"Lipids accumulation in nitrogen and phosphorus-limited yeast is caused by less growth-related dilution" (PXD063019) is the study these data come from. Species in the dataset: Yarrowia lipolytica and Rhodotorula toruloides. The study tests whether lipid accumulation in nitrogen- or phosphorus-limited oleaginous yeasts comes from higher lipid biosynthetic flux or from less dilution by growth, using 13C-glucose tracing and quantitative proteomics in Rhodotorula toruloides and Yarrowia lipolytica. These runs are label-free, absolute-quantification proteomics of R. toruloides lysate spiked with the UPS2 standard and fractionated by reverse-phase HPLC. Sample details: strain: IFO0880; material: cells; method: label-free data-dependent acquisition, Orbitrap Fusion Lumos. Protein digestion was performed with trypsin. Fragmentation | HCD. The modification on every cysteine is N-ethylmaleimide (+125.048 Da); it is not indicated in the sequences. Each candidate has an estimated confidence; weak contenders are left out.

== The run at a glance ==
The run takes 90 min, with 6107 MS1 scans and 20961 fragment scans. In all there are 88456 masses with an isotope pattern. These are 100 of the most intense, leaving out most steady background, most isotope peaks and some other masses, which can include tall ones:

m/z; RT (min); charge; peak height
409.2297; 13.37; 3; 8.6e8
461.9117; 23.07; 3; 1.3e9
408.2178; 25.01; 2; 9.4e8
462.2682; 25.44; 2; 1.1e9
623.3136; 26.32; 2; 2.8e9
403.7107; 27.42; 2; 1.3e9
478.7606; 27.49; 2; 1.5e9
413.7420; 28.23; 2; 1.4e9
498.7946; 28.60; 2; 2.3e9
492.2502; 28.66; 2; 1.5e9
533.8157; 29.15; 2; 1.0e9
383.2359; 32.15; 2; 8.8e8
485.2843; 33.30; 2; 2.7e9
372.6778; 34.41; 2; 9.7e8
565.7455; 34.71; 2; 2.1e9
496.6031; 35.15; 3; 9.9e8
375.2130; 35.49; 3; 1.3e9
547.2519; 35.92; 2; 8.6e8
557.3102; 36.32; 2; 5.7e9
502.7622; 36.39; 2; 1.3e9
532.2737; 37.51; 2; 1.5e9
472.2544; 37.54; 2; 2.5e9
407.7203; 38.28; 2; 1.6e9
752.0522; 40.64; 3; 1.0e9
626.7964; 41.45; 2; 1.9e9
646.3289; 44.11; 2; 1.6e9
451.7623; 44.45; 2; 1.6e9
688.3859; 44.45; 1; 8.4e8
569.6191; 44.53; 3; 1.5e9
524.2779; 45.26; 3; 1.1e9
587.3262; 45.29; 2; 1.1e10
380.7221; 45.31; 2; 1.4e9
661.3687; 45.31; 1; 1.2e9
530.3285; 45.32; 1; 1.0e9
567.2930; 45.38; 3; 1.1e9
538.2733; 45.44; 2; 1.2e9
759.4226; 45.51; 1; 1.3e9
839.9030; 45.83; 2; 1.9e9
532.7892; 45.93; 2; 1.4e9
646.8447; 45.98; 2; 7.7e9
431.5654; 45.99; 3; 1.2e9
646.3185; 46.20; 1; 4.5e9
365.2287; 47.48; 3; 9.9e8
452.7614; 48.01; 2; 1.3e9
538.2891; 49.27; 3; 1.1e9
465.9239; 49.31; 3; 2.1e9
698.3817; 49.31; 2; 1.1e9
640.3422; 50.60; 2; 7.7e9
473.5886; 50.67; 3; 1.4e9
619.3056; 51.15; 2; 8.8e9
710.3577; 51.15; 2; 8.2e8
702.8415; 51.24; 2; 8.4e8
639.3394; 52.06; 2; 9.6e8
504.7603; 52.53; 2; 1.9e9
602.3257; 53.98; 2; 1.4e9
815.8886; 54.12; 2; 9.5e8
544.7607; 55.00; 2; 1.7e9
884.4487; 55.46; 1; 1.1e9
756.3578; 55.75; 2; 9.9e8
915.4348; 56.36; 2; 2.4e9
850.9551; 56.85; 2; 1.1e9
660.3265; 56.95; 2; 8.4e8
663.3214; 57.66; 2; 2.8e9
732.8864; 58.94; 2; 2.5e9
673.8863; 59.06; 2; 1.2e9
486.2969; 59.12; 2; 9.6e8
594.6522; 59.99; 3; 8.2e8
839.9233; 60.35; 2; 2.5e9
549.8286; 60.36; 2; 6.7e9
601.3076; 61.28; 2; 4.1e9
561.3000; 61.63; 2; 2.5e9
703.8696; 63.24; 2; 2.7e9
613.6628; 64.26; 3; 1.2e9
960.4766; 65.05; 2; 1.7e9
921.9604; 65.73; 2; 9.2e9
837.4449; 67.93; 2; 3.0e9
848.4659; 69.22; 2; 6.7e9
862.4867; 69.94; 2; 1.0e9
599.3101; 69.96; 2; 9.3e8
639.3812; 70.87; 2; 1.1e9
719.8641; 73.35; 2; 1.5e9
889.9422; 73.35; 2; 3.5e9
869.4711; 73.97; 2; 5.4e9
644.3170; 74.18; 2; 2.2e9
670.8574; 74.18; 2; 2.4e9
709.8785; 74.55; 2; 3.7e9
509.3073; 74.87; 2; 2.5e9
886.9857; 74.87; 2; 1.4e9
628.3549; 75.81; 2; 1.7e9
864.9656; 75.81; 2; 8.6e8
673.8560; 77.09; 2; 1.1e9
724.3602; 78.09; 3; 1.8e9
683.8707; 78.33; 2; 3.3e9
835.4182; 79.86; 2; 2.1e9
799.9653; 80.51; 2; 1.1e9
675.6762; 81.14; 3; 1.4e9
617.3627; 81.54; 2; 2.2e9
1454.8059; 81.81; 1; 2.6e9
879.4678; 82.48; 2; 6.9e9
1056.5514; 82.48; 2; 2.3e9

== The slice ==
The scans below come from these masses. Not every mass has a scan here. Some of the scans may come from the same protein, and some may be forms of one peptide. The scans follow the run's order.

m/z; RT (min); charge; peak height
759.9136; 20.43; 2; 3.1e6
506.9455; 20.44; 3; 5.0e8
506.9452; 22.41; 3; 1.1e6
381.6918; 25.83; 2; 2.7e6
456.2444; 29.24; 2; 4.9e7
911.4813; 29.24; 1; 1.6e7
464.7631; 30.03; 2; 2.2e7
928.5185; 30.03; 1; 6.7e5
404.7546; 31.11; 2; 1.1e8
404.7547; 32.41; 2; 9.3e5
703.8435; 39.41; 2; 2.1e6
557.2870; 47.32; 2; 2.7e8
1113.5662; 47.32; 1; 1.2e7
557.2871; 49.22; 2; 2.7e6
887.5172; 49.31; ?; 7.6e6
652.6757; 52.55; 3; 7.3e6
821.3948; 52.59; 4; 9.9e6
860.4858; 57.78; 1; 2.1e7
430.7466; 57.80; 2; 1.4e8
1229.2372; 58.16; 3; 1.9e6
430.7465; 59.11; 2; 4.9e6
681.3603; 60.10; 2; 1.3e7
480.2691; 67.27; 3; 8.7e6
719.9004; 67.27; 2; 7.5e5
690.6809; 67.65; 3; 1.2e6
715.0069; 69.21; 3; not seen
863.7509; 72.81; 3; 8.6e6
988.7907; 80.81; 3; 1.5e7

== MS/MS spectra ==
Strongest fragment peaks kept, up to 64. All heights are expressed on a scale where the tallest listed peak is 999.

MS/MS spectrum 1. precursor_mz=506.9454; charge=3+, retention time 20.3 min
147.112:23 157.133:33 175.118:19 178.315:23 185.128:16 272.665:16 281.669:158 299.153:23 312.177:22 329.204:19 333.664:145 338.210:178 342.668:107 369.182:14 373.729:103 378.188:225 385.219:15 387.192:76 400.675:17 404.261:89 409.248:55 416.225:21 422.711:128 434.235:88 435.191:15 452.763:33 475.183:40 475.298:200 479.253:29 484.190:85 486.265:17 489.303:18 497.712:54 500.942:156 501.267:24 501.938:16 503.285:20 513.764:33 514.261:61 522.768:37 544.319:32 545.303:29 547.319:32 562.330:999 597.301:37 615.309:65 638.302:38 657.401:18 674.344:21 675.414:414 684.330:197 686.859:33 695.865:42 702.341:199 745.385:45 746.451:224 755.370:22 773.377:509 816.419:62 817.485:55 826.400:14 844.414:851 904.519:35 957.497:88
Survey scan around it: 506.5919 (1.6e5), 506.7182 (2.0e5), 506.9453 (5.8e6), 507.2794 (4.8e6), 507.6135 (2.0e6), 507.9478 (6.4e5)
Likeliest peptide: RVEETSAALSATRK (99%)
Protein: Pre-mRNA-processing factor 19 (FGENESH: predicted gene_1.769, A0A0K3C7T7)
Peak identities:
147.112 23 y(1)
157.133 33 internal AL-CO
175.118 19 ?
178.315 23 ?
185.128 16 internal AL
272.665 16 y(5)-H2O++
281.669 158 y(5)++
299.153 23 b(5)-H2O++
312.177 22 ?
329.204 19 y(6)-H2O++
333.664 145 ?
338.210 178 y(6)++
342.668 107 b(6)-H2O++
369.182 14 ?
373.729 103 y(7)++
378.188 225 b(7)-H2O++
385.219 15 b(3)
387.192 76 b(7)++
400.675 17 ?
404.261 89 y(3)
409.248 55 y(8)++
416.225 21 internal SATR
422.711 128 b(8)++
434.235 88 ?
435.191 15 ?
452.763 33 y(9)++
475.183 40 ?
475.298 200 y(4)
479.253 29 b(9)++
484.190 85 ?
486.265 17 a(4)
489.303 18 ?
497.712 54 ?
500.942 156 precursor-H2O+++
501.267 24 precursor-NH3+++
501.938 16 ?
503.285 20 y(10)++
513.764 33 b(10)-H2O++
514.261 61 b(4)
522.768 37 b(10)++
544.319 32 y(5)-H2O
545.303 29 y(5)-NH3
547.319 32 ?
562.330 999 y(5)
597.301 37 b(5)-H2O
615.309 65 b(5)
638.302 38 ?
657.401 18 y(6)-H2O
674.344 21 a(6)
675.414 414 y(6)
684.330 197 b(6)-H2O
686.859 33 b(13)++
695.865 42 ?
702.341 199 b(6)
745.385 45 a(7)
746.451 224 y(7)
755.370 22 b(7)-H2O
773.377 509 b(7)
816.419 62 a(8)
817.485 55 y(8)
826.400 14 b(8)-H2O
844.414 851 b(8)
904.519 35 y(9)
957.497 88 b(9)

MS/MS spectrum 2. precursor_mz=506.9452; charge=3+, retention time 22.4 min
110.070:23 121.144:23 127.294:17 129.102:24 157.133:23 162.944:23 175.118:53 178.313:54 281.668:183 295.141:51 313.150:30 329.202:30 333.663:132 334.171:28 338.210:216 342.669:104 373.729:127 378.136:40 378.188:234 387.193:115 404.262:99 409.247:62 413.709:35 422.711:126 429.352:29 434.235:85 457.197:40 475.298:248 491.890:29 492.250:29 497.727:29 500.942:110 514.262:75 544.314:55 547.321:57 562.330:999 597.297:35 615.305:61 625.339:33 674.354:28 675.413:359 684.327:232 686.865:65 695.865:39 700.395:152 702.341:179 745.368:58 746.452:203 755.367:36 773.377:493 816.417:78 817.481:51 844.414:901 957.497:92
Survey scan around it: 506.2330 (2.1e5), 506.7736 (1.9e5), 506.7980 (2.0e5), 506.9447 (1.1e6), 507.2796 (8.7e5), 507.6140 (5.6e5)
The same precursor as scan 1, but 2 min later. The peaks in common include scan 1's y(5), y(5)++, y(6), y(6)++, y(7), y(7)++, y(8) and y(8)++.
Likeliest peptide: RVEETSAALSATRK (99%)
Protein: Pre-mRNA-processing factor 19 (FGENESH: predicted gene_1.769, A0A0K3C7T7)
Peak identities:
110.070 23 ?
121.144 23 ?
127.294 17 ?
129.102 24 y(1)-H2O
157.133 23 ?
162.944 23 ?
175.118 53 ?
178.313 54 ?
281.668 183 y(5)++
295.141 51 ?
313.150 30 ?
329.202 30 y(6)-H2O++
333.663 132 ?
334.171 28 ?
338.210 216 y(6)++
342.669 104 b(6)-H2O++
373.729 127 y(7)++
378.136 40 ?
378.188 234 b(7)-H2O++
387.193 115 b(7)++
404.262 99 y(3)
409.247 62 y(8)++
413.709 35 b(8)-H2O++
422.711 126 b(8)++
429.352 29 ?
434.235 85 ?
457.197 40 ?
475.298 248 y(4)
491.890 29 ?
492.250 29 ?
497.727 29 ?
500.942 110 precursor-H2O+++
514.262 75 b(4)
544.314 55 y(5)-H2O
547.321 57 ?
562.330 999 y(5)
597.297 35 b(5)-H2O
615.305 61 b(5)
625.339 33 ?
674.354 28 ?
675.413 359 y(6)
684.327 232 b(6)-H2O
686.865 65 b(13)++
695.865 39 ?
700.395 152 ?
702.341 179 b(6)
745.368 58 ?
746.452 203 y(7)
755.367 36 b(7)-H2O
773.377 493 b(7)
816.417 78 a(8)
817.481 51 y(8)
844.414 901 b(8)
957.497 92 b(9)

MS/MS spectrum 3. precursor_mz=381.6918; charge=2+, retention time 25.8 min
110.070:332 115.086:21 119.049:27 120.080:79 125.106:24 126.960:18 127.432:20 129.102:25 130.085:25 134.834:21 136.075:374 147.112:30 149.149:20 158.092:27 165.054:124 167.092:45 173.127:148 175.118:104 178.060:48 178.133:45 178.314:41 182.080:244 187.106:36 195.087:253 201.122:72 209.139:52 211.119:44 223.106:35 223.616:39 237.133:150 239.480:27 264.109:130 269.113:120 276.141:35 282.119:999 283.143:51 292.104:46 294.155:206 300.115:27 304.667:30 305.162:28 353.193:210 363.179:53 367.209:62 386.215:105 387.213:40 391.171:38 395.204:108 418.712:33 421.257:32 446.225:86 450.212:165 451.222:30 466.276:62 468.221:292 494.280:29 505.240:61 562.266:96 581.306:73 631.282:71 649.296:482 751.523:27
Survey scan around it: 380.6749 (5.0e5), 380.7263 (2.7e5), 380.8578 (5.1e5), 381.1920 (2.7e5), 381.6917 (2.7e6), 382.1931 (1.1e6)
Likeliest peptide: LSGHVSY (99%)
Protein: BY PROTMAP: gi|472585985|gb|EMS23527.1| acyl-CoA thioester hydrolase [Rhodosporidium toruloides NP11] gi|647395616|emb|CDR37178.1| RHTO0S02e11628g1_1 [Rhodosporidium toruloides] (FGENESH: predicted gene_1.82, A0A0K3CAP5)
Peak identities:
110.070 332 imm H
115.086 21 ?
119.049 27 ?
120.080 79 ?
125.106 24 ?
126.960 18 ?
127.432 20 ?
129.102 25 ?
130.085 25 ?
134.834 21 ?
136.075 374 imm Y
147.112 30 ?
149.149 20 ?
158.092 27 ?
165.054 124 ?
167.092 45 ?
173.127 148 a(2)
175.118 104 ?
178.060 48 ?
178.133 45 ?
178.314 41 ?
182.080 244 y(1)
187.106 36 ?
195.087 253 ?
201.122 72 b(2)
209.139 52 ?
211.119 44 ?
223.106 35 ?
223.616 39 ?
237.133 150 ?
239.480 27 ?
264.109 130 internal SGH-H2O
269.113 120 y(2)
276.141 35 ?
282.119 999 internal SGH
283.143 51 ?
292.104 46 ?
294.155 206 internal GHV
300.115 27 ?
304.667 30 ?
305.162 28 ?
353.193 210 ?
363.179 53 ?
367.209 62 a(4)
386.215 105 ?
387.213 40 ?
391.171 38 ?
395.204 108 b(4)
418.712 33 ?
421.257 32 ?
446.225 86 ?
450.212 165 ?
451.222 30 ?
466.276 62 a(5)
468.221 292 ?
494.280 29 b(5)
505.240 61 y(4)
562.266 96 y(5)
581.306 73 b(6)
631.282 71 y(6)-H2O
649.296 482 y(6)
751.523 27 ?

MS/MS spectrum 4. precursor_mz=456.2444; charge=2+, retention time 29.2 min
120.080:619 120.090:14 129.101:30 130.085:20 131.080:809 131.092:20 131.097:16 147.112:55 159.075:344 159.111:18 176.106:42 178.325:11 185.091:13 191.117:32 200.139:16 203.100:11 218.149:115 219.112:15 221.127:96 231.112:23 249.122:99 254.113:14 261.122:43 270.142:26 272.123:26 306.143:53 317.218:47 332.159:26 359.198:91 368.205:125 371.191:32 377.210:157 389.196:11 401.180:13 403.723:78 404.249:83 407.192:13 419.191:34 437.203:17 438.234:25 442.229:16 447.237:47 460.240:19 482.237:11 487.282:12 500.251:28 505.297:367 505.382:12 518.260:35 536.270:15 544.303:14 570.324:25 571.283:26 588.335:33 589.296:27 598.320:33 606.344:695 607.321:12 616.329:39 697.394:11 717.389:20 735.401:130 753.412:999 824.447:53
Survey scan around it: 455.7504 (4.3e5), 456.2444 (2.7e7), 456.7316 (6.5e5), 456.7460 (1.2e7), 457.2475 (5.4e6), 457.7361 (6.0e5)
Likeliest peptide: SAFTTSVAK (99%)
Protein: BY PROTMAP: gi|647403223|emb|CDR49365.1| RHTO0S26e00276g1_1 [Rhodosporidium toruloides] (FGENESH: predicted gene_4.141, A0A0K3C9R7)
Peak identities:
120.080 619 imm F
120.090 14 ?
129.101 30 y(1)-H2O
130.085 20 y(1)-NH3
131.080 809 a(2)
131.092 20 ?
131.097 16 ?
147.112 55 y(1)
159.075 344 b(2)
159.111 18 ?
176.106 42 ?
178.325 11 ?
185.091 13 internal TT-H2O
191.117 32 internal AF-CO
200.139 16 y(2)-H2O
203.100 11 internal TT
218.149 115 y(2)
219.112 15 internal AF
221.127 96 internal FT-CO
231.112 23 internal FT-H2O
249.122 99 internal FT
254.113 14 ?
261.122 43 ?
270.142 26 ?
272.123 26 ?
306.143 53 b(3)
317.218 47 y(3)
332.159 26 ?
359.198 91 ?
368.205 125 y(7)-H2O++
371.191 32 ?
377.210 157 y(7)++
389.196 11 ?
401.180 13 ?
403.723 78 y(8)-H2O++
404.249 83 y(4)
407.192 13 b(4)
419.191 34 ?
437.203 17 internal FTTS
438.234 25 ?
442.229 16 ?
447.237 47 precursor-H2O++
460.240 19 ?
482.237 11 ?
487.282 12 y(5)-H2O
500.251 28 ?
505.297 367 y(5)
505.382 12 ?
518.260 35 ?
536.270 15 ?
544.303 14 ?
570.324 25 ?
571.283 26 ?
588.335 33 y(6)-H2O
589.296 27 ?
598.320 33 ?
606.344 695 y(6)
607.321 12 ?
616.329 39 ?
697.394 11 ?
717.389 20 ?
735.401 130 y(7)-H2O
753.412 999 y(7)
824.447 53 y(8)

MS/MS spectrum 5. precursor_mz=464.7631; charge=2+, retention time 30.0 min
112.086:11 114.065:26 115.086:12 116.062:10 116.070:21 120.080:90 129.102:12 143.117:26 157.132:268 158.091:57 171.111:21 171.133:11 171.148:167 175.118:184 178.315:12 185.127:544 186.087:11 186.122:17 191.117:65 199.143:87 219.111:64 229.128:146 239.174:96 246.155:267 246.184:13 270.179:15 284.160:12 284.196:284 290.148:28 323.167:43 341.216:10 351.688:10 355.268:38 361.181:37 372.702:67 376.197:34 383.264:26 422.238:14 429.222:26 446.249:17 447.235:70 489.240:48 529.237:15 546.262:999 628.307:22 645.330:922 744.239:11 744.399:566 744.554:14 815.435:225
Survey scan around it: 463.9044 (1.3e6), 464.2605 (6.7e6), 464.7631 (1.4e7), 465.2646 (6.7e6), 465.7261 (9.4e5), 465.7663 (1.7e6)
Likeliest peptide: LAVVGQDAR (99%)
Protein: Pre-mRNA-processing factor 19 (FGENESH: predicted gene_1.769, A0A0K3C7T7)
Peak identities:
112.086 11 imm R-NH3
114.065 26 ?
115.086 12 ?
116.062 10 ?
116.070 21 ?
120.080 90 ?
129.102 12 ?
143.117 26 internal AV-CO
157.132 268 a(2)
158.091 57 y(1)-NH3
171.111 21 internal AV
171.133 11 ?
171.148 167 internal VV-CO
175.118 184 y(1)
178.315 12 ?
185.127 544 b(2)
186.087 11 internal GQ
186.122 17 ?
191.117 65 ?
199.143 87 internal VV
219.111 64 ?
229.128 146 y(2)-NH3
239.174 96 ?
246.155 267 y(2)
246.184 13 ?
270.179 15 internal AVV
284.160 12 ?
284.196 284 b(3)
290.148 28 ?
323.167 43 y(6)++
341.216 10 ?
351.688 10 ?
355.268 38 a(4)
361.181 37 y(3)
372.702 67 y(7)++
376.197 34 ?
383.264 26 b(4)
422.238 14 ?
429.222 26 ?
446.249 17 ?
447.235 70 ?
489.240 48 y(4)
529.237 15 y(5)-NH3
546.262 999 y(5)
628.307 22 y(6)-NH3
645.330 922 y(6)
744.239 11 ?
744.399 566 y(7)
744.554 14 ?
815.435 225 y(8)

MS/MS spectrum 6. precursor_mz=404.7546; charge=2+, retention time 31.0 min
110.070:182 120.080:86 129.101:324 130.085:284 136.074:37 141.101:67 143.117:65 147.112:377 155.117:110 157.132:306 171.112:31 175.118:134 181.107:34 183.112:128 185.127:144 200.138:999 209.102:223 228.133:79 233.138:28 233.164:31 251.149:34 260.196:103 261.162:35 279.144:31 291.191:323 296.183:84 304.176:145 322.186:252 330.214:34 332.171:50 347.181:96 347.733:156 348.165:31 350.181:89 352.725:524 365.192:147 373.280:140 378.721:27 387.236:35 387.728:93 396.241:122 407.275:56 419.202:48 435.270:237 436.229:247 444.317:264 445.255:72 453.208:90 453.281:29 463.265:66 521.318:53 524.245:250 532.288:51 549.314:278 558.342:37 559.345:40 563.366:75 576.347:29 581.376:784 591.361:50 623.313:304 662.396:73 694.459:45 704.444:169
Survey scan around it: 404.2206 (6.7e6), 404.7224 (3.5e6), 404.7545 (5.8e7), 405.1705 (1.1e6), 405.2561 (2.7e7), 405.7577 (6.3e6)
Likeliest peptide: NIHALLK (99%)
Protein: Cytoplasmic protein (AAT19DRAFT_16726, A0A2T0A457)
Peak identities:
110.070 182 imm H
120.080 86 ?
129.101 324 y(1)-H2O
130.085 284 y(1)-NH3
136.074 37 ?
141.101 67 ?
143.117 65 ?
147.112 377 y(1)
155.117 110 ?
157.132 306 internal AL-CO
171.112 31 ?
175.118 134 ?
181.107 34 internal HA-CO
183.112 128 ?
185.127 144 internal AL
200.138 999 a(2)
209.102 223 internal HA
228.133 79 b(2)
233.138 28 ?
233.164 31 ?
251.149 34 internal IH
260.196 103 y(2)
261.162 35 ?
279.144 31 ?
291.191 323 y(5)++
296.183 84 ?
304.176 145 ?
322.186 252 internal IHA
330.214 34 ?
332.171 50 ?
347.181 96 b(3)-H2O
347.733 156 y(6)++
348.165 31 b(3)-NH3
350.181 89 ?
352.725 524 ?
365.192 147 b(3)
373.280 140 y(3)
378.721 27 ?
387.236 35 ?
387.728 93 ?
396.241 122 precursor-NH3++
407.275 56 ?
419.202 48 b(4)-NH3
435.270 237 internal IHAL
436.229 247 b(4)
444.317 264 y(4)
445.255 72 ?
453.208 90 ?
453.281 29 ?
463.265 66 ?
521.318 53 a(5)
524.245 250 ?
532.288 51 b(5)-NH3
549.314 278 b(5)
558.342 37 ?
559.345 40 ?
563.366 75 ?
576.347 29 ?
581.376 784 y(5)
591.361 50 ?
623.313 304 ?
662.396 73 b(6)
694.459 45 y(6)
704.444 169 ?

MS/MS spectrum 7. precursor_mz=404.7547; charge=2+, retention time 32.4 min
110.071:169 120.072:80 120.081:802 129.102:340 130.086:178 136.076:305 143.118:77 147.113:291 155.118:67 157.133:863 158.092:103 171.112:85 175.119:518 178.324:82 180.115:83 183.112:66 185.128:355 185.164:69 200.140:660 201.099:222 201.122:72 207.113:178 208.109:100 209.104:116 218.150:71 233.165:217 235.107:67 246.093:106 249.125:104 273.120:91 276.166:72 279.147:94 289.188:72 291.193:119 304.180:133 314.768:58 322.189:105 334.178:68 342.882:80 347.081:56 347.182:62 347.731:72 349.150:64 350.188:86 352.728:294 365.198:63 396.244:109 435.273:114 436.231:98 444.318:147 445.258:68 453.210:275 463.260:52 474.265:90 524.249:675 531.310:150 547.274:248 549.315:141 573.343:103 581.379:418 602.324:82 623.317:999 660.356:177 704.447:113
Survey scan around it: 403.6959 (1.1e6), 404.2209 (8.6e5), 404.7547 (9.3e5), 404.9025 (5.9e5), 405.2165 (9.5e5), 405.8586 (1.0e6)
Same precursor as scan 6. Shared peaks include that scan's b(3), b(4), b(5), y(1), y(4), y(5), y(5)++ and y(6)++.
Likeliest peptide: NIHALLK (95%)
Protein: Cytoplasmic protein (AAT19DRAFT_16726, A0A2T0A457)
Peak identities:
110.071 169 imm H
120.072 80 ?
120.081 802 ?
129.102 340 y(1)-H2O
130.086 178 y(1)-NH3
136.076 305 ?
143.118 77 ?
147.113 291 y(1)
155.118 67 ?
157.133 863 ?
158.092 103 ?
171.112 85 ?
175.119 518 ?
178.324 82 ?
180.115 83 ?
183.112 66 ?
185.128 355 ?
185.164 69 ?
200.140 660 a(2)
201.099 222 ?
201.122 72 ?
207.113 178 ?
208.109 100 ?
209.104 116 ?
218.150 71 ?
233.165 217 ?
235.107 67 ?
246.093 106 ?
249.125 104 ?
273.120 91 ?
276.166 72 ?
279.147 94 ?
289.188 72 ?
291.193 119 y(5)++
304.180 133 ?
314.768 58 ?
322.189 105 internal IHA
334.178 68 ?
342.882 80 ?
347.081 56 ?
347.182 62 b(3)-H2O
347.731 72 y(6)++
349.150 64 ?
350.188 86 ?
352.728 294 ?
365.198 63 b(3)
396.244 109 precursor-NH3++
435.273 114 internal IHAL
436.231 98 b(4)
444.318 147 y(4)
445.258 68 ?
453.210 275 ?
463.260 52 ?
474.265 90 ?
524.249 675 ?
531.310 150 b(5)-H2O
547.274 248 ?
549.315 141 b(5)
573.343 103 ?
581.379 418 y(5)
602.324 82 ?
623.317 999 ?
660.356 177 ?
704.447 113 ?

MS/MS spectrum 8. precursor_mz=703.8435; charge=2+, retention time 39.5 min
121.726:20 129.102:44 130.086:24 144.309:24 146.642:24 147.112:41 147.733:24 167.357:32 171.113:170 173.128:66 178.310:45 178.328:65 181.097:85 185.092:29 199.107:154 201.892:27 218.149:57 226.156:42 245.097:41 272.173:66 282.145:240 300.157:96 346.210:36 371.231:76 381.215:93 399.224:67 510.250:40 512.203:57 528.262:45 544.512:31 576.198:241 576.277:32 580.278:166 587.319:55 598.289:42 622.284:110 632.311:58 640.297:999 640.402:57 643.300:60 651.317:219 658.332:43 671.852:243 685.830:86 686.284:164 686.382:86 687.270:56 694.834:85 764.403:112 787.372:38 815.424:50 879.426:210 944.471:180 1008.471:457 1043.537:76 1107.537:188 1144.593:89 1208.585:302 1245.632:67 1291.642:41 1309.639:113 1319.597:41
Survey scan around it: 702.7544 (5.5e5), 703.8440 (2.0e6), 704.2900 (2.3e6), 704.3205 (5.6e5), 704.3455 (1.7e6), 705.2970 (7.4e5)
Likeliest peptide: PTTVEDLASM[+15.9949]QAK (99%)
Protein: BY PROTMAP: gi|647403223|emb|CDR49365.1| RHTO0S26e00276g1_1 [Rhodosporidium toruloides] (FGENESH: predicted gene_4.141, A0A0K3C9R7)
Peak identities:
121.726 20 ?
129.102 44 y(1)-H2O
130.086 24 y(1)-NH3
144.309 24 ?
146.642 24 ?
147.112 41 y(1)
147.733 24 ?
167.357 32 ?
171.113 170 a(2)
173.128 66 ?
178.310 45 ?
178.328 65 ?
181.097 85 b(2)-H2O
185.092 29 ?
199.107 154 b(2)
201.892 27 ?
218.149 57 y(2)
226.156 42 ?
245.097 41 ?
272.173 66 ?
282.145 240 b(3)-H2O
300.157 96 b(3)
346.210 36 y(3)
371.231 76 a(4)
381.215 93 b(4)-H2O
399.224 67 b(4)
510.250 40 b(5)-H2O
512.203 57 ?
528.262 45 b(5)
544.512 31 ?
576.198 241 ?
576.277 32 ?
580.278 166 y(5)
587.319 55 y(6)-CH4SO
598.289 42 ?
622.284 110 ?
632.311 58 ?
640.297 999 ?
640.402 57 ?
643.300 60 b(6)
651.317 219 y(6)
658.332 43 ?
671.852 243 precursor-CH4SO++
685.830 86 ?
686.284 164 ?
686.382 86 ?
687.270 56 ?
694.834 85 precursor-H2O++
764.403 112 y(7)
787.372 38 ?
815.424 50 y(8)-CH4SO
879.426 210 y(8)
944.471 180 y(9)-CH4SO
1008.471 457 y(9)
1043.537 76 y(10)-CH4SO
1107.537 188 y(10)
1144.593 89 y(11)-CH4SO
1208.585 302 y(11)
1245.632 67 y(12)-CH4SO
1291.642 41 y(12)-H2O
1309.639 113 y(12)
1319.597 41 ?

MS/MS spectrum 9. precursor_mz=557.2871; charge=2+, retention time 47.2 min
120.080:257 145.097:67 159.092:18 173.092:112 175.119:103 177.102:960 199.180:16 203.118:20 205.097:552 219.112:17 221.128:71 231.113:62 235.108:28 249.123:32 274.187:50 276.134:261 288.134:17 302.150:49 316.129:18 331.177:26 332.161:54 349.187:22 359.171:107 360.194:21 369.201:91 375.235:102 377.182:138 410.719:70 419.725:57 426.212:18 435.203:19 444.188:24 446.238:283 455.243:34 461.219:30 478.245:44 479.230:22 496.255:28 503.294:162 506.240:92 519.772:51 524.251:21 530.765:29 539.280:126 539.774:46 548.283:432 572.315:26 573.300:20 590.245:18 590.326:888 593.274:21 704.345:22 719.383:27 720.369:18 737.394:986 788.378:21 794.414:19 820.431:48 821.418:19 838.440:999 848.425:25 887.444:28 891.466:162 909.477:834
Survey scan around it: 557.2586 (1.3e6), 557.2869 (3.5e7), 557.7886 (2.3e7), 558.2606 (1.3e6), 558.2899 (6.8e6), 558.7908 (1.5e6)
Likeliest peptide: GFATFSQTVR (99%)
Protein: Cytoplasmic protein (AAT19DRAFT_16726, A0A2T0A457)
Peak identities:
120.080 257 imm F
145.097 67 internal AT-CO
159.092 18 ?
173.092 112 internal AT
175.119 103 y(1)
177.102 960 a(2)
199.180 16 ?
203.118 20 ?
205.097 552 b(2)
219.112 17 internal FA
221.128 71 internal TF-CO
231.113 62 internal TF-H2O
235.108 28 internal FS
249.123 32 internal TF
274.187 50 y(2)
276.134 261 b(3)
288.134 17 ?
302.150 49 ?
316.129 18 ?
331.177 26 ?
332.161 54 ?
349.187 22 a(4)
359.171 107 b(4)-H2O
360.194 21 y(6)-H2O++
369.201 91 y(6)++
375.235 102 y(3)
377.182 138 b(4)
410.719 70 y(7)-H2O++
419.725 57 y(7)++
426.212 18 ?
435.203 19 ?
444.188 24 ?
446.238 283 y(8)-H2O++
455.243 34 y(8)++
461.219 30 ?
478.245 44 ?
479.230 22 ?
496.255 28 a(5)
503.294 162 y(4)
506.240 92 b(5)-H2O
519.772 51 y(9)-H2O++
524.251 21 b(5)
530.765 29 ?
539.280 126 ?
539.774 46 ?
548.283 432 precursor-H2O++
572.315 26 y(5)-H2O
573.300 20 y(5)-NH3
590.245 18 ?
590.326 888 y(5)
593.274 21 b(6)-H2O
704.345 22 ?
719.383 27 y(6)-H2O
720.369 18 y(6)-NH3
737.394 986 y(6)
788.378 21 ?
794.414 19 ?
820.431 48 y(7)-H2O
821.418 19 y(7)-NH3
838.440 999 y(7)
848.425 25 ?
887.444 28 ?
891.466 162 y(8)-H2O
909.477 834 y(8)

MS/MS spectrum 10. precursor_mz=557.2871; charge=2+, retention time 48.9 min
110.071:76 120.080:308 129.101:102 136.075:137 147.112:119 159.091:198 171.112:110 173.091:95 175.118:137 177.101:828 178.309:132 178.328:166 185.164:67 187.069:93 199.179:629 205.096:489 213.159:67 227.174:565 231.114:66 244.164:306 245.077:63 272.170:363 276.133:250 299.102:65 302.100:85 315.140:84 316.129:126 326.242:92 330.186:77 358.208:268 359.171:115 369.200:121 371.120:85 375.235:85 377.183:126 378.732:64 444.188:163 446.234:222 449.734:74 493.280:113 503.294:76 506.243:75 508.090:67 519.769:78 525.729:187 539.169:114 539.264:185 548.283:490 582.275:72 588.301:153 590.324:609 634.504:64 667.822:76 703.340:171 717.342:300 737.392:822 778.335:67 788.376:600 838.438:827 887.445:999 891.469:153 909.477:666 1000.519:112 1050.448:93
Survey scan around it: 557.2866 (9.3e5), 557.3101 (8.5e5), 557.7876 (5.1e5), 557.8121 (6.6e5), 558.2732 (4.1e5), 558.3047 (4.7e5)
Same precursor as scan 9, but 2 min later. Shared peaks include that scan's y(1), y(3), y(4), y(5), y(6), y(6)++, y(7) and y(8).
Likeliest peptide: GFATFSQTVR (99%)
Protein: Cytoplasmic protein (AAT19DRAFT_16726, A0A2T0A457)
Peak identities:
110.071 76 ?
120.080 308 imm F
129.101 102 ?
136.075 137 ?
147.112 119 ?
159.091 198 ?
171.112 110 ?
173.091 95 internal AT
175.118 137 y(1)
177.101 828 a(2)
178.309 132 ?
178.328 166 ?
185.164 67 ?
187.069 93 ?
199.179 629 ?
205.096 489 b(2)
213.159 67 ?
227.174 565 ?
231.114 66 ?
244.164 306 ?
245.077 63 ?
272.170 363 ?
276.133 250 b(3)
299.102 65 ?
302.100 85 ?
315.140 84 ?
316.129 126 ?
326.242 92 ?
330.186 77 ?
358.208 268 y(3)-NH3
359.171 115 b(4)-H2O
369.200 121 y(6)++
371.120 85 ?
375.235 85 y(3)
377.183 126 b(4)
378.732 64 ?
444.188 163 ?
446.234 222 y(8)-H2O++
449.734 74 ?
493.280 113 ?
503.294 76 y(4)
506.243 75 b(5)-H2O
508.090 67 ?
519.769 78 y(9)-H2O++
525.729 187 ?
539.169 114 ?
539.264 185 ?
548.283 490 precursor-H2O++
582.275 72 ?
588.301 153 ?
590.324 609 y(5)
634.504 64 ?
667.822 76 ?
703.340 171 ?
717.342 300 ?
737.392 822 y(6)
778.335 67 ?
788.376 600 ?
838.438 827 y(7)
887.445 999 ?
891.469 153 y(8)-H2O
909.477 666 y(8)
1000.519 112 ?
1050.448 93 ?
Another precursor seems to contribute: LLVAETEPNK, charge 2, m/z 557.31; its peaks: y(1) 147.112, b(2) 227.174, b(3) 326.242, y(5) 588.301, y(6) 717.342, y(7) 788.376, y(8) 887.445

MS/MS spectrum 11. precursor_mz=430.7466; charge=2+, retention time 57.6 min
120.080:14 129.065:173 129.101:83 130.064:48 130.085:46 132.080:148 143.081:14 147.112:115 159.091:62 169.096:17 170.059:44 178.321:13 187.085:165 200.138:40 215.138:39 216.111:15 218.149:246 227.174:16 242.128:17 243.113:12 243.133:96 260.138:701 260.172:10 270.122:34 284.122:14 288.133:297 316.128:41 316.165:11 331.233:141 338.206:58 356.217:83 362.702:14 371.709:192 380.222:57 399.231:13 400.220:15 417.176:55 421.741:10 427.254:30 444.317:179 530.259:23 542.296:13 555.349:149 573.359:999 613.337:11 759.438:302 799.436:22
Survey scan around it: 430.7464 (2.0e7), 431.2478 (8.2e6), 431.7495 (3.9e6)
Likeliest peptide: TWELLAK (99%)
Protein: Pre-mRNA-processing factor 19 (FGENESH: predicted gene_1.769, A0A0K3C7T7)
Peak identities:
120.080 14 ?
129.065 173 ?
129.101 83 y(1)-H2O
130.064 48 ?
130.085 46 y(1)-NH3
132.080 148 ?
143.081 14 ?
147.112 115 y(1)
159.091 62 imm W
169.096 17 ?
170.059 44 ?
178.321 13 ?
187.085 165 ?
200.138 40 y(2)-H2O
215.138 39 internal EL-CO
216.111 15 ?
218.149 246 y(2)
227.174 16 internal LL
242.128 17 ?
243.113 12 ?
243.133 96 internal EL
260.138 701 a(2)
260.172 10 ?
270.122 34 b(2)-H2O
284.122 14 ?
288.133 297 b(2)
316.128 41 internal WE
316.165 11 ?
331.233 141 y(3)
338.206 58 internal ELL-H2O
356.217 83 internal ELL
362.702 14 ?
371.709 192 y(6)-NH3++
380.222 57 y(6)++
399.231 13 ?
400.220 15 ?
417.176 55 b(3)
421.741 10 precursor-H2O++
427.254 30 internal ELLA
444.317 179 y(4)
530.259 23 b(4)
542.296 13 internal WELL
555.349 149 y(5)-H2O
573.359 999 y(5)
613.337 11 ?
759.438 302 y(6)
799.436 22 ?

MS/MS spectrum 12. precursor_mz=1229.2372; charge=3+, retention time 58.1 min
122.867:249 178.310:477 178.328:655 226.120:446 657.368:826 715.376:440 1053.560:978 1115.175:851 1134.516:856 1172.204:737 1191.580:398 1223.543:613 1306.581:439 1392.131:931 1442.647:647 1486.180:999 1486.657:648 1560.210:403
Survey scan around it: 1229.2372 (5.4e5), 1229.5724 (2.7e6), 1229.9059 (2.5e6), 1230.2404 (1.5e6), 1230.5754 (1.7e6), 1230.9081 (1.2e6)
Likeliest peptide: ATLGPQFSTGNGAGGEDAQMEVEQQEPEGLPADARK (60%)
Protein: Pre-mRNA-processing factor 19 (FGENESH: predicted gene_1.769, A0A0K3C7T7), if the peptide is right
Peak identities:
122.867 249 ?
178.310 477 ?
178.328 655 ?
226.120 446 internal PQ
657.368 826 y(6)
715.376 440 b(7)
1053.560 978 y(10)
1115.175 851 ?
1134.516 856 ?
1172.204 737 ?
1191.580 398 ?
1223.543 613 precursor-NH3+++
1306.581 439 y(25)++
1392.131 931 y(27)++
1442.647 647 y(28)++
1486.180 999 y(29)++
1486.657 648 ?
1560.210 403 ?

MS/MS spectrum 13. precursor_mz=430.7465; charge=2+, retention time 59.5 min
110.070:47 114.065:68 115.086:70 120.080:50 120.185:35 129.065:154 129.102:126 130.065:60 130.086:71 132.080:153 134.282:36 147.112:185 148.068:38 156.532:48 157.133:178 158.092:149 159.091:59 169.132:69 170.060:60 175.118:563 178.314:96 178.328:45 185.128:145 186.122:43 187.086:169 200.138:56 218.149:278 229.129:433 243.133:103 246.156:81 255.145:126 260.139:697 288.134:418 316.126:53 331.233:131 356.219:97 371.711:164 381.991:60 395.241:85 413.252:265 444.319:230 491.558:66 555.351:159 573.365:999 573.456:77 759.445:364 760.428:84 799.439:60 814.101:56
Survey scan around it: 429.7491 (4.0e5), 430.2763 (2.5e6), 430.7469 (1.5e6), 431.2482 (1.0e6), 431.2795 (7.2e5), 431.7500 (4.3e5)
Same precursor as scan 11, but 2 min later. The peaks in common include scan 11's b(2), y(1), y(2), y(3), y(4), y(5) and y(6).
Likeliest peptide: TWELLAK (99%)
Protein: Pre-mRNA-processing factor 19 (FGENESH: predicted gene_1.769, A0A0K3C7T7)
Peak identities:
110.070 47 ?
114.065 68 ?
115.086 70 ?
120.080 50 ?
120.185 35 ?
129.065 154 ?
129.102 126 y(1)-H2O
130.065 60 ?
130.086 71 y(1)-NH3
132.080 153 ?
134.282 36 ?
147.112 185 y(1)
148.068 38 ?
156.532 48 ?
157.133 178 internal LA-CO
158.092 149 ?
159.091 59 imm W
169.132 69 ?
170.060 60 ?
175.118 563 ?
178.314 96 ?
178.328 45 ?
185.128 145 internal LA
186.122 43 ?
187.086 169 ?
200.138 56 y(2)-H2O
218.149 278 y(2)
229.129 433 ?
243.133 103 internal EL
246.156 81 ?
255.145 126 ?
260.139 697 a(2)
288.134 418 b(2)
316.126 53 ?
331.233 131 y(3)
356.219 97 internal ELL
371.711 164 y(6)-NH3++
381.991 60 ?
395.241 85 ?
413.252 265 ?
444.319 230 y(4)
491.558 66 ?
555.351 159 y(5)-H2O
573.365 999 y(5)
573.456 77 ?
759.445 364 y(6)
760.428 84 ?
799.439 60 ?
814.101 56 ?

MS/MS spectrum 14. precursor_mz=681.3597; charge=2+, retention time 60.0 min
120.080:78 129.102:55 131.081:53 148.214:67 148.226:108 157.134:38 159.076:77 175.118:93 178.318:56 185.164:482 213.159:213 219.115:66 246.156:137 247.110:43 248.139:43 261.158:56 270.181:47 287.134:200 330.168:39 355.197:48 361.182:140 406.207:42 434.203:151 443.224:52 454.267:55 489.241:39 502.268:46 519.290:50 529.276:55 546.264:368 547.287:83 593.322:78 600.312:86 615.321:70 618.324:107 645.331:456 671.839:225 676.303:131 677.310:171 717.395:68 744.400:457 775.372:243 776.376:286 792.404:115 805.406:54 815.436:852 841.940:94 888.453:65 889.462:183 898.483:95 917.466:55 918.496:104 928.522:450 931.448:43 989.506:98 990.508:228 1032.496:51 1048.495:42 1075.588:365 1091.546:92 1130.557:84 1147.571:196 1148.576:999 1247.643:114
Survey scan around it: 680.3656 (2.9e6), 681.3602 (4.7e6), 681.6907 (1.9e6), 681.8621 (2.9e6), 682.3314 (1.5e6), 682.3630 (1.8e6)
Against scan 5, this peptide measures about 433.19 Da heavier. The peaks in common include scan 5's y(1), y(2), y(3), y(4), y(5), y(6), y(7) and y(8). Moved by the same mass: that scan's b(2) to 618.324 (b(6) here), b(3) to 717.395 (b(7) here).
Likeliest peptide: SAQFLAVVGQDAR (99%)
Protein: Pre-mRNA-processing factor 19 (FGENESH: predicted gene_1.769, A0A0K3C7T7)
Peak identities:
120.080 78 imm F
129.102 55 ?
131.081 53 a(2)
148.214 67 ?
148.226 108 ?
157.134 38 ?
159.076 77 b(2)
175.118 93 y(1)
178.318 56 ?
185.164 482 ?
213.159 213 ?
219.115 66 ?
246.156 137 y(2)
247.110 43 ?
248.139 43 ?
261.158 56 internal FL
270.181 47 internal AVV
287.134 200 b(3)
330.168 39 ?
355.197 48 ?
361.182 140 y(3)
406.207 42 a(4)
434.203 151 b(4)
443.224 52 ?
454.267 55 ?
489.241 39 y(4)
502.268 46 ?
519.290 50 a(5)
529.276 55 b(5)-H2O
546.264 368 y(5)
547.287 83 b(5)
593.322 78 y(11)-H2O++
600.312 86 b(6)-H2O
615.321 70 ?
618.324 107 b(6)
645.331 456 y(6)
671.839 225 ?
676.303 131 ?
677.310 171 ?
717.395 68 b(7)
744.400 457 y(7)
775.372 243 ?
776.376 286 ?
792.404 115 ?
805.406 54 ?
815.436 852 y(8)
841.940 94 ?
888.453 65 ?
889.462 183 ?
898.483 95 ?
917.466 55 ?
918.496 104 ?
928.522 450 y(9)
931.448 43 ?
989.506 98 ?
990.508 228 ?
1032.496 51 ?
1048.495 42 ?
1075.588 365 y(10)
1091.546 92 ?
1130.557 84 ?
1147.571 196 ?
1148.576 999 ?
1247.643 114 ?

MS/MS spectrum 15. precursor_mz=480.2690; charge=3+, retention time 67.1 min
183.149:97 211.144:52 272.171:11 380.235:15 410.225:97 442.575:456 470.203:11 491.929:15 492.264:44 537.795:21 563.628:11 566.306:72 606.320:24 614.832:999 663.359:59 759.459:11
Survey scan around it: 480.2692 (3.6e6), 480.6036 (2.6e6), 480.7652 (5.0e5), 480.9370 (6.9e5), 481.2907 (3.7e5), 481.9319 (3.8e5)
Likeliest peptide: LPPGWELAFRPR (99%)
Protein: BY PROTMAP: gi|647403223|emb|CDR49365.1| RHTO0S26e00276g1_1 [Rhodosporidium toruloides] (FGENESH: predicted gene_4.141, A0A0K3C9R7)
Peak identities:
183.149 97 a(2)
211.144 52 b(2)
272.171 11 y(2)
380.235 15 y(6)++
410.225 97 y(10)+++
442.575 456 y(11)+++
470.203 11 internal PGWE
491.929 15 ?
492.264 44 ?
537.795 21 y(8)++
563.628 11 ?
566.306 72 y(9)++
606.320 24 y(10)-NH3++
614.832 999 y(10)++
663.359 59 y(11)++
759.459 11 y(6)

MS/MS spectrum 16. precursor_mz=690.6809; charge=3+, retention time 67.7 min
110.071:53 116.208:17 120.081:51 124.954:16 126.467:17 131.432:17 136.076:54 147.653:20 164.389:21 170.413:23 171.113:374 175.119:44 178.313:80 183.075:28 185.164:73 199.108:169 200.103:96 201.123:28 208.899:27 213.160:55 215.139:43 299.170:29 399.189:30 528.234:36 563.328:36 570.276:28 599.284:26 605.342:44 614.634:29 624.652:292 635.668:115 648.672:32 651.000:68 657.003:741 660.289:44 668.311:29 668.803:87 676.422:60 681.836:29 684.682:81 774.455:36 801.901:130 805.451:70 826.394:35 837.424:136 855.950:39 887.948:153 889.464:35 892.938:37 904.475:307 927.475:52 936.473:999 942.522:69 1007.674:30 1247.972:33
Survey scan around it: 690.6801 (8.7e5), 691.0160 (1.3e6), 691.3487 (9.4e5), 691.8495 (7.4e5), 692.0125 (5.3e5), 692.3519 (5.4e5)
Likeliest peptide: TPPTAEEAAM[+15.9949]LHELFIQR (99%)
Protein: BY PROTMAP: gi|472585985|gb|EMS23527.1| acyl-CoA thioester hydrolase [Rhodosporidium toruloides NP11] gi|647395616|emb|CDR37178.1| RHTO0S02e11628g1_1 [Rhodosporidium toruloides] (FGENESH: predicted gene_1.82, A0A0K3CAP5)
Peak identities:
110.071 53 imm H
116.208 17 ?
120.081 51 imm F
124.954 16 ?
126.467 17 ?
131.432 17 ?
136.076 54 ?
147.653 20 ?
164.389 21 ?
170.413 23 ?
171.113 374 a(2)
175.119 44 y(1)
178.313 80 ?
183.075 28 ?
185.164 73 ?
199.108 169 b(2)
200.103 96 ?
201.123 28 ?
208.899 27 ?
213.160 55 ?
215.139 43 ?
299.170 29 ?
399.189 30 internal PTAE
528.234 36 internal PTAEE
563.328 36 y(4)
570.276 28 ?
599.284 26 ?
605.342 44 ?
614.634 29 ?
624.652 292 y(16)+++
635.668 115 ?
648.672 32 ?
651.000 68 ?
657.003 741 y(17)+++
660.289 44 ?
668.311 29 ?
668.803 87 ?
676.422 60 y(5)
681.836 29 ?
684.682 81 precursor-H2O+++
774.455 36 ?
801.901 130 y(13)++
805.451 70 y(6)
826.394 35 ?
837.424 136 y(14)++
855.950 39 y(15)-CH4SO++
887.948 153 y(15)++
889.464 35 ?
892.938 37 ?
904.475 307 y(16)-CH4SO++
927.475 52 y(16)-H2O++
936.473 999 y(16)++
942.522 69 y(7)
1007.674 30 ?
1247.972 33 ?

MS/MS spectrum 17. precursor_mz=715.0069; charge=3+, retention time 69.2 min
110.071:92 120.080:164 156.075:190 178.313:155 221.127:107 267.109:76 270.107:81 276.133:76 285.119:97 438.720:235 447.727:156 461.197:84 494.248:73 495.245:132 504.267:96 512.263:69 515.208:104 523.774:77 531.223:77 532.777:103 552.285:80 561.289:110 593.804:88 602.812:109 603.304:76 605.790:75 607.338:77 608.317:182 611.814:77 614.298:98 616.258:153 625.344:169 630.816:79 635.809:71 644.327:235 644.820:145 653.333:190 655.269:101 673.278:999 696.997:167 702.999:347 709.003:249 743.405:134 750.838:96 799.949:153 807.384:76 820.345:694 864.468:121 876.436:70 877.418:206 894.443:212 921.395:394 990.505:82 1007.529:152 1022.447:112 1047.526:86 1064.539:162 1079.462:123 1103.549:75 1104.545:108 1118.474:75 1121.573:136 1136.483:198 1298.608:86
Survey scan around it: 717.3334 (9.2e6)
Likeliest peptide: QFVHLPGDLGGTTFGTTEEH (99%)
Protein: BY PROTMAP: gi|647403223|emb|CDR49365.1| RHTO0S26e00276g1_1 [Rhodosporidium toruloides] (FGENESH: predicted gene_4.141, A0A0K3C9R7)
Peak identities:
110.071 92 imm H
120.080 164 imm F
156.075 190 y(1)
178.313 155 ?
221.127 107 ?
267.109 76 y(2)-H2O
270.107 81 internal PGD
276.133 76 b(2)
285.119 97 y(2)
438.720 235 b(8)-H2O++
447.727 156 b(8)++
461.197 84 y(8)++
494.248 73 b(4)-H2O
495.245 132 ?
504.267 96 b(9)++
512.263 69 b(4)
515.208 104 y(4)
523.774 77 b(10)-H2O++
531.223 77 y(10)-H2O++
532.777 103 b(10)++
552.285 80 b(11)-H2O++
561.289 110 b(11)++
593.804 88 ?
602.812 109 b(12)-H2O++
603.304 76 b(12)-NH3++
605.790 75 ?
607.338 77 b(5)-H2O
608.317 182 b(5)-NH3
611.814 77 b(12)++
614.298 98 ?
616.258 153 y(5)
625.344 169 b(5)
630.816 79 ?
635.809 71 ?
644.327 235 ?
644.820 145 ?
653.333 190 b(13)-H2O++
655.269 101 y(6)-H2O
673.278 999 y(6)
696.997 167 ?
702.999 347 ?
709.003 249 precursor-H2O+++
743.405 134 ?
750.838 96 y(15)-H2O++
799.949 153 ?
807.384 76 y(16)-H2O++
820.345 694 y(7)
864.468 121 ?
876.436 70 b(8)-H2O
877.418 206 b(8)-NH3
894.443 212 b(8)
921.395 394 y(8)
990.505 82 b(9)-NH3
1007.529 152 b(9)
1022.447 112 y(9)
1047.526 86 b(10)-NH3
1064.539 162 b(10)
1079.462 123 y(10)
1103.549 75 b(11)-H2O
1104.545 108 b(11)-NH3
1118.474 75 y(11)-H2O
1121.573 136 b(11)
1136.483 198 y(11)
1298.608 86 ?

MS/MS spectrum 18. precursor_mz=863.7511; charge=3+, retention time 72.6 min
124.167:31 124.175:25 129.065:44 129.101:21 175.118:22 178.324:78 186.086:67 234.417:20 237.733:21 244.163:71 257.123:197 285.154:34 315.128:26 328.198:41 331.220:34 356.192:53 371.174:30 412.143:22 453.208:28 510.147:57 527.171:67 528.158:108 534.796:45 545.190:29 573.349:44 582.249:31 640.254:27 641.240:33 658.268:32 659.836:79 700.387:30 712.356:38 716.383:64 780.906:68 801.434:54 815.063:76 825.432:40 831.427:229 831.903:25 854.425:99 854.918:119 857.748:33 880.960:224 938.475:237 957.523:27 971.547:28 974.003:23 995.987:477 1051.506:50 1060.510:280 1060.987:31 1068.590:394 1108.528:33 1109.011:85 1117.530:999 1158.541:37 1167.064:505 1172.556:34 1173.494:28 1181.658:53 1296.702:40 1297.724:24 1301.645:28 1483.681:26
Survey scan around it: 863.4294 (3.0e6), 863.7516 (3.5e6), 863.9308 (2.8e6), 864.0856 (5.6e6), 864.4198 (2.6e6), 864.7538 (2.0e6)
Likeliest peptide: AGQVNEDDVTELPQEYLDLERR (99%)
Protein: Cytoplasmic protein (AAT19DRAFT_16726, A0A2T0A457)
Peak identities:
124.167 31 ?
124.175 25 ?
129.065 44 b(2)
129.101 21 ?
175.118 22 y(1)
178.324 78 ?
186.086 67 internal GQ
234.417 20 ?
237.733 21 ?
244.163 71 ?
257.123 197 b(3)
285.154 34 internal GQV
315.128 26 ?
328.198 41 a(4)
331.220 34 y(2)
356.192 53 b(4)
371.174 30 ?
412.143 22 ?
453.208 28 b(5)-NH3
510.147 57 ?
527.171 67 ?
528.158 108 ?
534.796 45 ?
545.190 29 ?
573.349 44 y(4)
582.249 31 b(6)-NH3
640.254 27 ?
641.240 33 ?
658.268 32 ?
659.836 79 y(10)++
700.387 30 ?
712.356 38 ?
716.383 64 y(11)++
780.906 68 y(12)++
801.434 54 ?
815.063 76 ?
825.432 40 ?
831.427 229 y(13)++
831.903 25 ?
854.425 99 ?
854.918 119 ?
857.748 33 precursor-H2O+++
880.960 224 y(14)++
938.475 237 y(15)++
957.523 27 ?
971.547 28 ?
974.003 23 ?
995.987 477 y(16)++
1051.506 50 y(17)-H2O++
1060.510 280 y(17)++
1060.987 31 ?
1068.590 394 ?
1108.528 33 y(18)-H2O++
1109.011 85 y(18)-NH3++
1117.530 999 y(18)++
1158.541 37 y(19)-NH3++
1167.064 505 y(19)++
1172.556 34 ?
1173.494 28 ?
1181.658 53 ?
1296.702 40 ?
1297.724 24 ?
1301.645 28 y(10)-NH3
1483.681 26 ?

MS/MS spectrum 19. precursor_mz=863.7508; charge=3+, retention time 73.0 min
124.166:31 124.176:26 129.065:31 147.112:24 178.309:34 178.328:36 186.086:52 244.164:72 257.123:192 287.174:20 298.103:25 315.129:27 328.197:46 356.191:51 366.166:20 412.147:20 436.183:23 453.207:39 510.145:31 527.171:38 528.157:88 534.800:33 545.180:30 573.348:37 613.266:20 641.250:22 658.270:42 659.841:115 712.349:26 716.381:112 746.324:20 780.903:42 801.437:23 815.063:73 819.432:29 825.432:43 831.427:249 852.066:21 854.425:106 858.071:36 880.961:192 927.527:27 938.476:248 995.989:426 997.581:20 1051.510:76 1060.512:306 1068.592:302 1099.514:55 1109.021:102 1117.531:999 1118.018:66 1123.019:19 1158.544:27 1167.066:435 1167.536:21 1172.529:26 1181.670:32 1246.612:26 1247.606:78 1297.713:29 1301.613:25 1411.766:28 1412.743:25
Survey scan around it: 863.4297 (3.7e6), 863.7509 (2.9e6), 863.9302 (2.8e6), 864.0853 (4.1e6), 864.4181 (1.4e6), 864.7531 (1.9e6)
Same precursor as scan 18 and at about the same time. Recurring here: scan 18's y(12)++, y(13)++, y(14)++, y(15)++, y(16)++, y(17)++, y(18)++ and y(19)++.
Likeliest peptide: AGQVNEDDVTELPQEYLDLERR (99%)
Protein: Cytoplasmic protein (AAT19DRAFT_16726, A0A2T0A457)
Peak identities:
124.166 31 ?
124.176 26 ?
129.065 31 b(2)
147.112 24 ?
178.309 34 ?
178.328 36 ?
186.086 52 internal GQ
244.164 72 ?
257.123 192 b(3)
287.174 20 y(4)++
298.103 25 ?
315.129 27 ?
328.197 46 a(4)
356.191 51 b(4)
366.166 20 ?
412.147 20 ?
436.183 23 ?
453.207 39 b(5)-NH3
510.145 31 ?
527.171 38 ?
528.157 88 ?
534.800 33 ?
545.180 30 ?
573.348 37 y(4)
613.266 20 ?
641.250 22 ?
658.270 42 ?
659.841 115 y(10)++
712.349 26 ?
716.381 112 y(11)++
746.324 20 ?
780.903 42 y(12)++
801.437 23 ?
815.063 73 ?
819.432 29 ?
825.432 43 ?
831.427 249 y(13)++
852.066 21 ?
854.425 106 ?
858.071 36 precursor-NH3+++
880.961 192 y(14)++
927.527 27 ?
938.476 248 y(15)++
995.989 426 y(16)++
997.581 20 ?
1051.510 76 y(17)-H2O++
1060.512 306 y(17)++
1068.592 302 ?
1099.514 55 ?
1109.021 102 y(18)-NH3++
1117.531 999 y(18)++
1118.018 66 ?
1123.019 19 ?
1158.544 27 y(19)-NH3++
1167.066 435 y(19)++
1167.536 21 ?
1172.529 26 ?
1181.670 32 ?
1246.612 26 ?
1247.606 78 ?
1297.713 29 ?
1301.613 25 ?
1411.766 28 ?
1412.743 25 ?

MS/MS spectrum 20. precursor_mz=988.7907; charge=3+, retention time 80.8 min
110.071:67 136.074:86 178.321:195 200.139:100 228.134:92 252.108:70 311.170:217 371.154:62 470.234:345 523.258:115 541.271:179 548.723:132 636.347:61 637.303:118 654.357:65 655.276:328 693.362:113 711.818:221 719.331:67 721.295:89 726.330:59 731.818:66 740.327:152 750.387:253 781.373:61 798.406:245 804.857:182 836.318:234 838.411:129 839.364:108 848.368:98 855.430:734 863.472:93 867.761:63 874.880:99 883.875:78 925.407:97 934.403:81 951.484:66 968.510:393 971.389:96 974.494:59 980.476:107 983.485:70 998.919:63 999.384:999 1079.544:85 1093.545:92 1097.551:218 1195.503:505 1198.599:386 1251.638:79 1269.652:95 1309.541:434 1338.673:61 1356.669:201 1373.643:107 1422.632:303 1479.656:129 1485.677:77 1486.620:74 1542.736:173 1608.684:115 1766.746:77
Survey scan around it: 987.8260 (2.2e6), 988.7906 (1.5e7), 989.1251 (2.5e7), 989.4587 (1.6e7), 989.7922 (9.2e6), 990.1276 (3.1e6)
Likeliest peptide: AYEGHYDYPVNLGESATEIGGSLAHNLS (99%)
Protein: Cytoplasmic protein (AAT19DRAFT_16726, A0A2T0A457)
Peak identities:
110.071 67 imm H
136.074 86 imm Y
178.321 195 ?
200.139 100 internal NL-CO
228.134 92 internal NL
252.108 70 internal HN
311.170 217 internal PVN
371.154 62 ?
470.234 345 y(4)
523.258 115 y(5)-H2O
541.271 179 y(5)
548.723 132 b(9)++
636.347 61 y(6)-H2O
637.303 118 ?
654.357 65 y(6)
655.276 328 b(11)++
693.362 113 ?
711.818 221 b(12)++
719.331 67 ?
721.295 89 b(6)
726.330 59 ?
731.818 66 b(13)-NH3++
740.327 152 b(13)++
750.387 253 ?
781.373 61 y(8)-NH3
798.406 245 y(8)
804.857 182 b(14)++
836.318 234 b(7)
838.411 129 y(9)-NH3
839.364 108 b(15)-H2O++
848.368 98 b(15)++
855.430 734 y(9)
863.472 93 ?
867.761 63 ?
874.880 99 b(16)-H2O++
883.875 78 b(16)++
925.407 97 b(17)-H2O++
934.403 81 b(17)++
951.484 66 y(10)-NH3
968.510 393 y(10)
971.389 96 a(8)
974.494 59 y(20)-H2O++
980.476 107 ?
983.485 70 y(20)++
998.919 63 b(18)++
999.384 999 b(8)
1079.544 85 y(11)-H2O
1093.545 92 ?
1097.551 218 y(11)
1195.503 505 b(10)
1198.599 386 y(12)
1251.638 79 y(13)-H2O
1269.652 95 y(13)
1309.541 434 b(11)
1338.673 61 y(14)-H2O
1356.669 201 y(14)
1373.643 107 b(26)++
1422.632 303 b(12)
1479.656 129 b(13)
1485.677 77 ?
1486.620 74 ?
1542.736 173 y(16)
1608.684 115 b(14)
1766.746 77 b(16)

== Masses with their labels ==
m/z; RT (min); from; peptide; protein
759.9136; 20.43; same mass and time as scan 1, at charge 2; RVEETSAALSATRK; Pre-mRNA-processing factor 19 (A0A0K3C7T7)
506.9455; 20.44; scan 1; RVEETSAALSATRK; Pre-mRNA-processing factor 19 (A0A0K3C7T7)
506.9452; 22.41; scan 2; RVEETSAALSATRK; Pre-mRNA-processing factor 19 (A0A0K3C7T7)
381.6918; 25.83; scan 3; LSGHVSY; BY PROTMAP: gi|472585985|gb|EMS23527.1| acyl-CoA thioester hydrolase [Rhodosporidium toruloides NP11] gi|647395616|emb|CDR37178.1| RHTO0S02e11628g1_1 [Rhodosporidium toruloides] (A0A0K3CAP5)
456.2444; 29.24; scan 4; SAFTTSVAK; BY PROTMAP: gi|647403223|emb|CDR49365.1| RHTO0S26e00276g1_1 [Rhodosporidium toruloides] (A0A0K3C9R7)
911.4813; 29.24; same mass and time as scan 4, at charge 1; SAFTTSVAK; BY PROTMAP: gi|647403223|emb|CDR49365.1| RHTO0S26e00276g1_1 [Rhodosporidium toruloides] (A0A0K3C9R7)
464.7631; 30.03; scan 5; LAVVGQDAR; Pre-mRNA-processing factor 19 (A0A0K3C7T7)
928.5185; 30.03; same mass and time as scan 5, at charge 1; LAVVGQDAR; Pre-mRNA-processing factor 19 (A0A0K3C7T7)
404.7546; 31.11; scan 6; NIHALLK; Cytoplasmic protein (A0A2T0A457)
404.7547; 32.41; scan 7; NIHALLK; Cytoplasmic protein (A0A2T0A457)
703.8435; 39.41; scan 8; PTTVEDLASM[+15.9949]QAK; BY PROTMAP: gi|647403223|emb|CDR49365.1| RHTO0S26e00276g1_1 [Rhodosporidium toruloides] (A0A0K3C9R7)
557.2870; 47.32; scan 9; GFATFSQTVR; Cytoplasmic protein (A0A2T0A457)
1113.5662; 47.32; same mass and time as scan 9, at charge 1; GFATFSQTVR; Cytoplasmic protein (A0A2T0A457)
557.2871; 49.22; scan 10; GFATFSQTVR; Cytoplasmic protein (A0A2T0A457)
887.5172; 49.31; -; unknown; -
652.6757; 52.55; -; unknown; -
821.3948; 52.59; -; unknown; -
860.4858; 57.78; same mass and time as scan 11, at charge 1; TWELLAK; Pre-mRNA-processing factor 19 (A0A0K3C7T7)
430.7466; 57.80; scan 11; TWELLAK; Pre-mRNA-processing factor 19 (A0A0K3C7T7)
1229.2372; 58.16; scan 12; ATLGPQFSTGNGAGGEDAQMEVEQQEPEGLPADARK (uncertain); Pre-mRNA-processing factor 19 (A0A0K3C7T7), if the peptide is right
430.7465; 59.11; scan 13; TWELLAK; Pre-mRNA-processing factor 19 (A0A0K3C7T7)
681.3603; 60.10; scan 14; SAQFLAVVGQDAR; Pre-mRNA-processing factor 19 (A0A0K3C7T7)
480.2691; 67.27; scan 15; LPPGWELAFRPR; BY PROTMAP: gi|647403223|emb|CDR49365.1| RHTO0S26e00276g1_1 [Rhodosporidium toruloides] (A0A0K3C9R7)
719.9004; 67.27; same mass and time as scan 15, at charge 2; LPPGWELAFRPR; BY PROTMAP: gi|647403223|emb|CDR49365.1| RHTO0S26e00276g1_1 [Rhodosporidium toruloides] (A0A0K3C9R7)
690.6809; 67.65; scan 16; TPPTAEEAAM[+15.9949]LHELFIQR; BY PROTMAP: gi|472585985|gb|EMS23527.1| acyl-CoA thioester hydrolase [Rhodosporidium toruloides NP11] gi|647395616|emb|CDR37178.1| RHTO0S02e11628g1_1 [Rhodosporidium toruloides] (A0A0K3CAP5)
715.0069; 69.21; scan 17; QFVHLPGDLGGTTFGTTEEH; BY PROTMAP: gi|647403223|emb|CDR49365.1| RHTO0S26e00276g1_1 [Rhodosporidium toruloides] (A0A0K3C9R7)
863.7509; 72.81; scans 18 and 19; AGQVNEDDVTELPQEYLDLERR; Cytoplasmic protein (A0A2T0A457)
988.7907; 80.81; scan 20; AYEGHYDYPVNLGESATEIGGSLAHNLS; Cytoplasmic protein (A0A2T0A457)

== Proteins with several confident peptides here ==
- Scans 1, 2, 5, 11, 13 and 14: 4 peptides of Pre-mRNA-processing factor 19 (FGENESH: predicted gene_1.769, A0A0K3C7T7). These scans cover residues 175-188, 468-480 and 486-492 of its 1389 residues. Scan 12 may belong here too.
- Scans 3 and 16: 2 peptides of BY PROTMAP: gi|472585985|gb|EMS23527.1| acyl-CoA thioester hydrolase [Rhodosporidium toruloides NP11] gi|647395616|emb|CDR37178.1| RHTO0S02e11628g1_1 [Rhodosporidium toruloides] (FGENESH: predicted gene_1.82, A0A0K3CAP5). These scans cover residues 227-233 and 313-330 of its 500 residues.
- Scans 4, 8, 15 and 17: 4 peptides of BY PROTMAP: gi|647403223|emb|CDR49365.1| RHTO0S26e00276g1_1 [Rhodosporidium toruloides] (FGENESH: predicted gene_4.141, A0A0K3C9R7). These scans cover residues 2-14, 98-117, 178-186 and 204-215 of its 880 residues.
- Scans 6, 7, 9, 10, 18, 19 and 20: 4 peptides of Cytoplasmic protein (AAT19DRAFT_16726, A0A2T0A457). These scans cover residues 61-70, 73-94, 111-138 and 281-287 of its 1057 residues.